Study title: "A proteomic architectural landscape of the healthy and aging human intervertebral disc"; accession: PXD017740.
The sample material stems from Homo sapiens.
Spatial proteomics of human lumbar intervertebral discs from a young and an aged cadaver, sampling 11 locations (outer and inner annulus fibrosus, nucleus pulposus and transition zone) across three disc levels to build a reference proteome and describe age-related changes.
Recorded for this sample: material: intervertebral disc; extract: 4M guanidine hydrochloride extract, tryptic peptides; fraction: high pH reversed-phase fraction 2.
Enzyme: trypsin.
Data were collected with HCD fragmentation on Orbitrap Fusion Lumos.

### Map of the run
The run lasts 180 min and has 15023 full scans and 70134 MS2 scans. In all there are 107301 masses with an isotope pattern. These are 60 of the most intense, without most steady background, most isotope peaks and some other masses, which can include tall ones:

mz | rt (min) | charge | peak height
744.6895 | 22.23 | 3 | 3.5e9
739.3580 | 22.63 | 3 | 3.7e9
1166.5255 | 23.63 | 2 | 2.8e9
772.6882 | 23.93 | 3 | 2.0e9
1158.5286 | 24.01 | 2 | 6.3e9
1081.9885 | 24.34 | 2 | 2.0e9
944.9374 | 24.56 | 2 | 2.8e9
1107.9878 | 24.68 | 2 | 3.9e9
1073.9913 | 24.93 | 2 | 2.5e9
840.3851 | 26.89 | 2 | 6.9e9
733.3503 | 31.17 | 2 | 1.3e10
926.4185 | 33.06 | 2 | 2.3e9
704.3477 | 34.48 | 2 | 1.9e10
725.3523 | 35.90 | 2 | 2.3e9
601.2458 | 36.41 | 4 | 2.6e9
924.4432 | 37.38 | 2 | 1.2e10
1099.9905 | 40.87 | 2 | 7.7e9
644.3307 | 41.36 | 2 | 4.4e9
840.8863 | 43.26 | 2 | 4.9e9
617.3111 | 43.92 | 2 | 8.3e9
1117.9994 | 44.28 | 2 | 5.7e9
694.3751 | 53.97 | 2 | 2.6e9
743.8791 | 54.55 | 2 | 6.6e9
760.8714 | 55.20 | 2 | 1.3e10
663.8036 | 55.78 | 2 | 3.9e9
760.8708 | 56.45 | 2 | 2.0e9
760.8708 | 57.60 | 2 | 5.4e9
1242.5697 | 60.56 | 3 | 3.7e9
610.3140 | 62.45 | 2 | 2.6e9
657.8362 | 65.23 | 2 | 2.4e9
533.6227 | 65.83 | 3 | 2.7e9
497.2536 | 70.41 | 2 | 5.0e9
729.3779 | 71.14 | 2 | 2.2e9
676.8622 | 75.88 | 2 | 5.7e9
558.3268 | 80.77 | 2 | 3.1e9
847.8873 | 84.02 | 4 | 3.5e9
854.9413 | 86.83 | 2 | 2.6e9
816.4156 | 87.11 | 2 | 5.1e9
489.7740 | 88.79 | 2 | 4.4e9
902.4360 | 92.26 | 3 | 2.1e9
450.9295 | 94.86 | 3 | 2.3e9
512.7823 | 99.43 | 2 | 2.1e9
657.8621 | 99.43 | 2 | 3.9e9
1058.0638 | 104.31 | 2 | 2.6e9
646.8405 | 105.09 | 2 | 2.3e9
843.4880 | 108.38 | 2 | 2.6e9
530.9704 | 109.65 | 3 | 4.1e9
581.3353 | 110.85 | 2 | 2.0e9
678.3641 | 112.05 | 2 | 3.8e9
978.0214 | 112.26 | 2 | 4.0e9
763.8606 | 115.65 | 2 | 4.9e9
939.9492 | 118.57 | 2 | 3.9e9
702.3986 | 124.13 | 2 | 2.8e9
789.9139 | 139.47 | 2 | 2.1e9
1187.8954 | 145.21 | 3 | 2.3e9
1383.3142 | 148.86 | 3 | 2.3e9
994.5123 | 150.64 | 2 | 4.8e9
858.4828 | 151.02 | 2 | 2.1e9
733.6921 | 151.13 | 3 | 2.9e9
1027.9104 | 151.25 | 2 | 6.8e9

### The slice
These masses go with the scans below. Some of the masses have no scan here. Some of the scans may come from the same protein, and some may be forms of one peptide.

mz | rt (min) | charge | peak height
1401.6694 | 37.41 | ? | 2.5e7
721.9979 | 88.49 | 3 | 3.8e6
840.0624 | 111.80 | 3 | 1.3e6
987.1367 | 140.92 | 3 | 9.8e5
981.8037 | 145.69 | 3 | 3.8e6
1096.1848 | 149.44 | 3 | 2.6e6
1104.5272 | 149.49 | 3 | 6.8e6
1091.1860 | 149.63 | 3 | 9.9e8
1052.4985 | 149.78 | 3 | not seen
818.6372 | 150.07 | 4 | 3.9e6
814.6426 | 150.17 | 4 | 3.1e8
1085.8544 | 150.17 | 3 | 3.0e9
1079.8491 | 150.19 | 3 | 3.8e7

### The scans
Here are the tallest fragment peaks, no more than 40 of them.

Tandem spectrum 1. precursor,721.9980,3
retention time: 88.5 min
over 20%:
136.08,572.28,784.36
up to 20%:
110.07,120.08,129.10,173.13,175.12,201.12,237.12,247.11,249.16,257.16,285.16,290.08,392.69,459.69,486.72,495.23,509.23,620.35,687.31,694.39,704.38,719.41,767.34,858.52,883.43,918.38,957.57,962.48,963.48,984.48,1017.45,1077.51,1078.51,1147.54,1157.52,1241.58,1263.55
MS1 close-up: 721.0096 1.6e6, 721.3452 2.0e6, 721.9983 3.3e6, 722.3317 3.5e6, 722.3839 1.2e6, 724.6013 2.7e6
Assigned peaks:
175.12	y1 +R
572.28	y4 +SYF
687.31	y5 +D
784.36	y6 +P
392.69	y6^2
883.43	y7 +V
984.48	y8 +T
1147.54	y9 +Y
918.38	b7
459.69	b7^2
1017.45	b8 +V
509.23	b8^2
767.34	y6-NH3
1263.55	b10-H2O
249.16	a2
173.13	internal-TV-CO
201.12	internal-TV
110.07	imm(H)
120.08	imm(F)
136.08	imm(Y)
Putative IDs:
  LYM[Oxidation]EHNNVYTVPDSYFR - 95%

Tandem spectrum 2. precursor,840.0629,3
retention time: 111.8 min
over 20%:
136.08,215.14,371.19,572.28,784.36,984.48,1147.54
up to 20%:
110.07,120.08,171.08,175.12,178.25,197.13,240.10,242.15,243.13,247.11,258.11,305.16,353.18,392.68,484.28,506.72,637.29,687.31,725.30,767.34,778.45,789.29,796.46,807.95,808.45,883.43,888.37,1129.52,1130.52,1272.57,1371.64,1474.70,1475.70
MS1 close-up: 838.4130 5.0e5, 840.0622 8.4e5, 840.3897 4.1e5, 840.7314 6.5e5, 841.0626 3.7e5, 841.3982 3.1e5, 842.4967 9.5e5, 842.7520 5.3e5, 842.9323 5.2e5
Against scan 1, this peptide measures about 354.19 Da heavier. Recurring here: that scan's y1, y4, y5, y6, y6^2, y7, y8 and y9. Shifted by that mass: that scan's b7 to 1272.57 (b10 here), b8 to 1371.64 (b11 here).
Assigned peaks:
175.12	y1 +R
572.28	y4 +SYF
687.31	y5 +D
784.36	y6 +P
392.68	y6^2
883.43	y7 +V
984.48	y8 +T
1147.54	y9 +Y
1474.70	y12 +NNV
243.13	b2 +LE
371.19	b3 +Q
484.28	b4 +L
1272.57	b10
1371.64	b11 +V
305.16	y2-NH3
767.34	y6-NH3
1130.52	y9-NH3
353.18	b3-H2O
215.14	a2
197.13	internal-VP
240.10	internal-EQ-H2O
242.15	internal-QL
258.11	internal-EQ
110.07	imm(H)
120.08	imm(F)
136.08	imm(Y)
1475.70	y12 iso1
Putative IDs:
  LEQLYMEHNNVYTVPDSYFR - 99%

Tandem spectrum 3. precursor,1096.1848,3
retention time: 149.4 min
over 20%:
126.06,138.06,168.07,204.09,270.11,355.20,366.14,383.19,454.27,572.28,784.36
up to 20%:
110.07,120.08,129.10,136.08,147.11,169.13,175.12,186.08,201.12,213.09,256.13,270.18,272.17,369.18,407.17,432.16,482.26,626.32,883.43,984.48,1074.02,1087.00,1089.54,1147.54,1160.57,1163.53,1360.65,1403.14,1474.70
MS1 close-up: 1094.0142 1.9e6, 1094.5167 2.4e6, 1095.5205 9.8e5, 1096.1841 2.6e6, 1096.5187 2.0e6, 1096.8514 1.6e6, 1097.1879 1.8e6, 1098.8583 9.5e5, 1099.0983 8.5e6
Assigned peaks:
175.12	y1 +R
572.28	y4 +SYF
784.36	y6 +PD
883.43	y7 +V
984.48	y8 +T
1147.54	y9 +Y
1360.65	y11 +NV
1474.70	y12 +N
1403.14	y23^2
369.18	b4
482.26	b5 +L
169.13	a2
454.27	a5
256.13	internal-PSA
270.11	internal-PDG
355.20	internal-GLPS
383.19	internal-PDGL
626.32	internal-PSALEQ
110.07	imm(H)
120.08	imm(F)
136.08	imm(Y)
Putative IDs:
  VPDGLPSALEQLYM[Dioxidation]EHNNVYTVPDSYFR - 35%
  something unlisted - 65%

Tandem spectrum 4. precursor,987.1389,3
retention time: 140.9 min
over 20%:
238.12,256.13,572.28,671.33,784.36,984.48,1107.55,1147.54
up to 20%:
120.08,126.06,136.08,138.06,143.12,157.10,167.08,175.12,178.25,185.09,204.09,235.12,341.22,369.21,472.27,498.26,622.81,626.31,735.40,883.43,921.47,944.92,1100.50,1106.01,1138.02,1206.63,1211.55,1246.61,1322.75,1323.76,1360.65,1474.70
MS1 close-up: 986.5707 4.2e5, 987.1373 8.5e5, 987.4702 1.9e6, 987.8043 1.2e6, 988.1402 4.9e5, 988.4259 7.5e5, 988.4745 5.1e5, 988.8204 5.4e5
Relative to scan 1, this peptide measures about 795.42 Da heavier. Recurring here: scan 1's y1, y4, y6, y7, y8 and y9.
Assigned peaks:
175.12	y1 +R
572.28	y4 +SYF
784.36	y6 +PD
883.43	y7 +V
984.48	y8 +T
1147.54	y9 +Y
1246.61	y10 +V
1360.65	y11 +N
1474.70	y12 +N
1138.02	y18-NH3^2
143.12	a2
157.10	internal-PS-CO
167.08	internal-PS-H2O
185.09	internal-PS
238.12	internal-PSA-H2O
256.13	internal-PSA
369.21	internal-LPSA
498.26	internal-PSALE
626.31	internal-PSALEQ
120.08	imm(F)
136.08	imm(Y)
Putative IDs:
  GLPSALEQLYM[Oxidation]EHNNVYTVPDSYFR - 70%
  GLP[Oxidation]SALEQLYMEHNNVYTVPDSYFR - 15%
  something unlisted - 15%
Localization is not certain.

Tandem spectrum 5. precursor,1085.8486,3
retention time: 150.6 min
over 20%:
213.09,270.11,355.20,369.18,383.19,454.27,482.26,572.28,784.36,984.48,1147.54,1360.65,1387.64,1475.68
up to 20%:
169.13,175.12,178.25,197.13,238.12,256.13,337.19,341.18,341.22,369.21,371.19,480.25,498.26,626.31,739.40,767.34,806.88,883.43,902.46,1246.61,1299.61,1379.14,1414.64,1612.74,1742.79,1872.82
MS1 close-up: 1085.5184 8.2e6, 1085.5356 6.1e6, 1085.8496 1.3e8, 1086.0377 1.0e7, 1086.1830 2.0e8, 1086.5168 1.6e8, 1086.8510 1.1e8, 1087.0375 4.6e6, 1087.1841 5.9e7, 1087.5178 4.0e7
Relative to scan 2, the neutral mass is about 737.36 Da heavier. Recurring here: that scan's y1, y4, y6, y7, y8 and y9.
Assigned peaks:
175.12	y1 +R
572.28	y4 +SYF
784.36	y6 +PD
883.43	y7 +V
984.48	y8 +T
1147.54	y9 +Y
1246.61	y10 +V
1360.65	y11 +N
1475.68	y12 +N[Deamidated]
1612.74	y13 +H
806.88	y13^2
1872.82	y15 +ME
1387.64	y23^2
197.13	b2 +VP
369.18	b4 +DG
482.26	b5 +L
767.34	y6-NH3
1379.14	y23-NH3^2
169.13	a2
341.18	a4
454.27	a5
213.09	internal-PD
238.12	internal-PSA-H2O
256.13	internal-PSA
270.11	internal-PDG
355.20	internal-GLPS
369.21	internal-LPSA
371.19	internal-LEQ
383.19	internal-PDGL
480.25	internal-PDGLP
498.26	internal-PSALE
626.31	internal-PSALEQ
Putative IDs:
  VPDGLPSALEQLYMEHN[Deamidated]NVYTVPDSYFR - 95%

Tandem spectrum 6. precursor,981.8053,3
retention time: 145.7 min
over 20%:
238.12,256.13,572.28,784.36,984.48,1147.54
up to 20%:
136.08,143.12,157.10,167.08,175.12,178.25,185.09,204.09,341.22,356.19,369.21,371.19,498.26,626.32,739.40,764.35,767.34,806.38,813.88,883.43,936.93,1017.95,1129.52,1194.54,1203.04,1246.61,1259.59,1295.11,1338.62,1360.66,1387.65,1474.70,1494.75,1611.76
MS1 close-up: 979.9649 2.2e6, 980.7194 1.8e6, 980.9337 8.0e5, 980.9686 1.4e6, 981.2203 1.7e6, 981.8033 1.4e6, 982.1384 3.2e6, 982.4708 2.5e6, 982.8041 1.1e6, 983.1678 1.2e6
Against scan 2, this peptide measures about 425.23 Da heavier. Recurring here: that scan's y1, y4, y6, y7, y8, y9 and y12.
Assigned peaks:
175.12	y1 +R
572.28	y4 +SYF
784.36	y6 +PD
883.43	y7 +V
984.48	y8 +T
1147.54	y9 +Y
1246.61	y10 +V
1360.66	y11 +N
1474.70	y12 +N
1611.76	y13 +H
806.38	y13^2
1017.95	y16^2 +YME
1203.04	y19^2 +EQL
1259.59	y20^2 +L
1295.11	y21^2 +A
1338.62	y22^2 +S
767.34	y6-NH3
1194.54	y19-NH3^2
143.12	a2
157.10	internal-PS-CO
167.08	internal-PS-H2O
185.09	internal-PS
238.12	internal-PSA-H2O
256.13	internal-PSA
369.21	internal-LPSA
371.19	internal-LEQ
498.26	internal-PSALE
626.32	internal-PSALEQ
136.08	imm(Y)
Putative IDs:
  GLPSALEQLYMEHNNVYTVPDSYFR - 99%

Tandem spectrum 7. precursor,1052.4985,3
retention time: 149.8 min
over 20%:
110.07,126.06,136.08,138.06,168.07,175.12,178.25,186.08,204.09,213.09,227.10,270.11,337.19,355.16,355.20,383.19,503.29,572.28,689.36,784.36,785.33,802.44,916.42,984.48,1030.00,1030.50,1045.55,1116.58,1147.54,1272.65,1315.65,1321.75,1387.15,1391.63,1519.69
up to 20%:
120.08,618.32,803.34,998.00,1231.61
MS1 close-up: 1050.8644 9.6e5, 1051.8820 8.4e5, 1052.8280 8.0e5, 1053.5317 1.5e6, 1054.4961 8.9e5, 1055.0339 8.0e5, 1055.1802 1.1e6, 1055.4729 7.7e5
Compared with scan 6, this peptide measures about 212.08 Da heavier. Recurring here: scan 6's y1, y4, y6, y8 and y9.
Assigned peaks:
175.12	y1 +R
572.28	y4 +SYF
784.36	y6 +PD
984.48	y8 +TV
1147.54	y9 +Y
1387.15	y23^2
213.09	b2 +PD
270.11	b3 +G
383.19	b4 +L
355.20	a4
110.07	imm(H)
120.08	imm(F)
136.08	imm(Y)
Putative IDs:
  PDGLPSALEQLYMEHNNVYTVPDSYFR - 90%

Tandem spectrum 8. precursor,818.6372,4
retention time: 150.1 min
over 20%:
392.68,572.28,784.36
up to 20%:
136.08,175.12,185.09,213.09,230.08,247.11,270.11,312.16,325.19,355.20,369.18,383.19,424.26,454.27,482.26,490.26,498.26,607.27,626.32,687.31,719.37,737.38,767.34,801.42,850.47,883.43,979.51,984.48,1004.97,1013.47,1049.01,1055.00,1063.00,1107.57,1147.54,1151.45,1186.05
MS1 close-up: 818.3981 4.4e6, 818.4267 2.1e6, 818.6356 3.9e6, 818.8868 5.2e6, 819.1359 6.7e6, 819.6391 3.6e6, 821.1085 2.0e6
Assigned peaks:
175.12	y1 +R
572.28	y4 +SYF
687.31	y5 +D
784.36	y6 +P
392.68	y6^2
883.43	y7 +V
984.48	y8 +T
1147.54	y9 +Y
312.16	b3 +VPD
369.18	b4 +G
482.26	b5 +L
737.38	b8 +PSA
850.47	b9 +L
979.51	b10 +E
1107.57	b11 +Q
1013.47	b18^2
1063.00	b19^2 +V
767.34	y6-NH3
719.37	b8-H2O
1186.05	b21-H2O^2
454.27	a5
185.09	internal-PS
213.09	internal-PD
270.11	internal-PDG
355.20	internal-GLPS
383.19	internal-PDGL
498.26	internal-PSALE
626.32	internal-PSALEQ
136.08	imm(Y)
Putative IDs:
  VPDGLPSALEQLYM[Oxidation]EHN[Deamidated]NVYTVPDSYFR - 45%
  VPDGLPSALEQLYM[Oxidation]EHNN[Deamidated]VYTVPDSYFR - 45%
Localization is not certain.

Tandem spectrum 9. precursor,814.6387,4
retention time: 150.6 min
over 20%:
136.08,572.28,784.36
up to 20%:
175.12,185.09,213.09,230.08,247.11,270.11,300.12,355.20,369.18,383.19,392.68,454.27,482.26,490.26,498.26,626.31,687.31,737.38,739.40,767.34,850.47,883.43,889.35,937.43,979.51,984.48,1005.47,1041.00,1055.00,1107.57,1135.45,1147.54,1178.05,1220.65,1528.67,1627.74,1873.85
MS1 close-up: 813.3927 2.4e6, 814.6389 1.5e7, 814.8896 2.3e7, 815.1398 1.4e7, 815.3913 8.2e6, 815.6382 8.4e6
Assigned peaks:
175.12	y1 +R
572.28	y4 +SYF
687.31	y5 +D
784.36	y6 +P
392.68	y6^2
883.43	y7 +V
984.48	y8 +T
1147.54	y9 +Y
369.18	b4
482.26	b5 +L
737.38	b8 +PSA
850.47	b9 +L
979.51	b10 +E
1107.57	b11 +Q
1220.65	b12 +L
1005.47	b18^2
1055.00	b19^2 +V
767.34	y6-NH3
1178.05	b21-H2O^2
454.27	a5
185.09	internal-PS
213.09	internal-PD
270.11	internal-PDG
300.12	internal-PDS
355.20	internal-GLPS
383.19	internal-PDGL
498.26	internal-PSALE
626.31	internal-PSALEQ
136.08	imm(Y)
Putative IDs:
  VPDGLPSALEQLYMEHN[Deamidated]NVYTVPDSYFR - 45%
  VPDGLPSALEQLYMEHNN[Deamidated]VYTVPDSYFR - 45%
Localization is not certain.

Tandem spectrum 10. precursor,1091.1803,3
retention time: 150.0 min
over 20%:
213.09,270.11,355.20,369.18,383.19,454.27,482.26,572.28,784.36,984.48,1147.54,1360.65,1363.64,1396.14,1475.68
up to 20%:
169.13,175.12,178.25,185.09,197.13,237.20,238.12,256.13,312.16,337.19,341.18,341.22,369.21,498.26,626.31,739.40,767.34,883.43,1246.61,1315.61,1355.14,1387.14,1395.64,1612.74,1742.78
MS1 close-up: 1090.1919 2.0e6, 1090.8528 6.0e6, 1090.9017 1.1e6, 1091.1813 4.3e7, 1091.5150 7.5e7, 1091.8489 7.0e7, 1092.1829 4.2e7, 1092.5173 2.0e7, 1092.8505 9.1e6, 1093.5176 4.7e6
Compared with scan 5, this peptide measures about 16.00 Da heavier. The peaks in common include scan 5's y6, y7, y8, y9, y10, y11, y12 and y13. Shifted by that mass, divided by the ion's charge: that scan's y23^2 to 1395.64.
Assigned peaks:
175.12	y1 +R
572.28	y4 +SYF
784.36	y6 +PD
883.43	y7 +V
984.48	y8 +T
1147.54	y9 +Y
1246.61	y10 +V
1360.65	y11 +N
1475.68	y12 +N[Deamidated]
1612.74	y13 +H
1395.64	y23^2
197.13	b2 +VP
312.16	b3 +D
369.18	b4 +G
482.26	b5 +L
767.34	y6-NH3
1363.64	y23-CH4SO^2
1387.14	y23-NH3^2
169.13	a2
341.18	a4
454.27	a5
185.09	internal-PS
213.09	internal-PD
238.12	internal-PSA-H2O
256.13	internal-PSA
270.11	internal-PDG
355.20	internal-GLPS
369.21	internal-LPSA
383.19	internal-PDGL
498.26	internal-PSALE
626.31	internal-PSALEQ
1396.14	y23^2 iso1
Putative IDs:
  VPDGLPSALEQLYM[Oxidation]EHN[Deamidated]NVYTVPDSYFR - 70%
  VPDGLP[Oxidation]SALEQLYMEHN[Deamidated]NVYTVPDSYFR - 25%
Localization is not certain.

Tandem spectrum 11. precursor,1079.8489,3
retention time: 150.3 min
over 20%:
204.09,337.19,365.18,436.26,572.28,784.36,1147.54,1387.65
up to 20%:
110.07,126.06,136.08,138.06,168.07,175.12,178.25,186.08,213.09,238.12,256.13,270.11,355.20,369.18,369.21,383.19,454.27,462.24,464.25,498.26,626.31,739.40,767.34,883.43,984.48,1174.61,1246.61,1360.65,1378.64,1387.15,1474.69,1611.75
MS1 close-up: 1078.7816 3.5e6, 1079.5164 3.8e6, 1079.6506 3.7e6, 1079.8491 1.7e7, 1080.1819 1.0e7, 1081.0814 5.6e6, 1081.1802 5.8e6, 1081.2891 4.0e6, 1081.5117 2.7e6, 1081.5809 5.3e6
Assigned peaks:
175.12	y1 +R
572.28	y4 +SYF
784.36	y6 +PD
883.43	y7 +V
984.48	y8 +T
1147.54	y9 +Y
1246.61	y10 +V
1360.65	y11 +N
1474.69	y12 +N
1611.75	y13 +H
1378.64	y23^2
369.18	b4
767.34	y6-NH3
464.25	b5-H2O
213.09	internal-PD
238.12	internal-PSA-H2O
256.13	internal-PSA
270.11	internal-PDG
355.20	internal-GLPS
369.21	internal-LPSA
383.19	internal-PDGL
498.26	internal-PSALE
110.07	imm(H)
136.08	imm(Y)
Putative IDs:
  VPDGLPSALEQ[Ammonia-loss]LYMEHNNVYTVPDSYFR - 35%
  something unlisted - 65%

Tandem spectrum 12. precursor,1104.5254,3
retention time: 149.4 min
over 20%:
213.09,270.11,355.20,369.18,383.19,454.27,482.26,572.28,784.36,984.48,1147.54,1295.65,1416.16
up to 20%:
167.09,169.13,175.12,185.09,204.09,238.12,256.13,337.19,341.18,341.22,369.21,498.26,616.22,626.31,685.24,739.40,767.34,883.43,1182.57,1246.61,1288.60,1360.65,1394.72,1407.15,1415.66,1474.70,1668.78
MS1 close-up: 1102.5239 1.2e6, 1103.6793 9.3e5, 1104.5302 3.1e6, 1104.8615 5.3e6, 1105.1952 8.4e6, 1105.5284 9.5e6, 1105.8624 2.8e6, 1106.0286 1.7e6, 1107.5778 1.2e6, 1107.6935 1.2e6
Assigned peaks:
175.12	y1 +R
572.28	y4 +SYF
784.36	y6 +PD
883.43	y7 +V
984.48	y8 +T
1147.54	y9 +Y
1246.61	y10 +V
1360.65	y11 +N
1474.70	y12 +N
1668.78	y13 +H[Carbamidomethyl]
1415.66	y23^2
369.18	b4
482.26	b5 +L
767.34	y6-NH3
1407.15	y23-NH3^2
169.13	a2
341.18	a4
454.27	a5
185.09	internal-PS
213.09	internal-PD
238.12	internal-PSA-H2O
256.13	internal-PSA
270.11	internal-PDG
355.20	internal-GLPS
369.21	internal-LPSA
383.19	internal-PDGL
498.26	internal-PSALE
626.31	internal-PSALEQ
1416.16	y23^2 iso1
Putative IDs:
  VPDGLPSALEQLYMEH[Carbamidomethyl]NNVYTVPDSYFR - 35%
  something unlisted - 65%

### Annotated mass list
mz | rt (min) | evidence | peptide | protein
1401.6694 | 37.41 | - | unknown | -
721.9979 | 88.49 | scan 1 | LYM[Oxidation]EHNNVYTVPDSYFR | FMOD
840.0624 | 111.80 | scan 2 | LEQLYMEHNNVYTVPDSYFR | FMOD
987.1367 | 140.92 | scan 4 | GLPSALEQLYM[Oxidation]EHNNVYTVPDSYFR (site uncertain) | FMOD
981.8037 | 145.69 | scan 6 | GLPSALEQLYMEHNNVYTVPDSYFR | FMOD
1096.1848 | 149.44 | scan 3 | VPDGLPSALEQLYM[Dioxidation]EHNNVYTVPDSYFR (only a guess) | FMOD, if the peptide is right
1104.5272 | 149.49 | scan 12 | VPDGLPSALEQLYMEH[Carbamidomethyl]NNVYTVPDSYFR (only a guess) | FMOD, if the peptide is right
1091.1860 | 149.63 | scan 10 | VPDGLPSALEQLYM[Oxidation]EHN[Deamidated]NVYTVPDSYFR (site uncertain) | FMOD
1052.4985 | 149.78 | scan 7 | PDGLPSALEQLYMEHNNVYTVPDSYFR | FMOD
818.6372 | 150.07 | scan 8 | VPDGLPSALEQLYM[Oxidation]EHN[Deamidated]NVYTVPDSYFR (site uncertain) | FMOD
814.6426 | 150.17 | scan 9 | VPDGLPSALEQLYMEHN[Deamidated]NVYTVPDSYFR (site uncertain) | FMOD
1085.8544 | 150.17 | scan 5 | VPDGLPSALEQLYMEHN[Deamidated]NVYTVPDSYFR | FMOD
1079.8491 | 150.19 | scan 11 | VPDGLPSALEQ[Ammonia-loss]LYMEHNNVYTVPDSYFR (only a guess) | FMOD, if the peptide is right

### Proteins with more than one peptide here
- Scans 1, 2, 4, 5, 6, 7, 8, 9 and 10: 5 peptides of Fibromodulin (FMOD, Q06828). These scans cover residues 238-265 of its 376 residues. Scans 3, 11 and 12 may belong here too.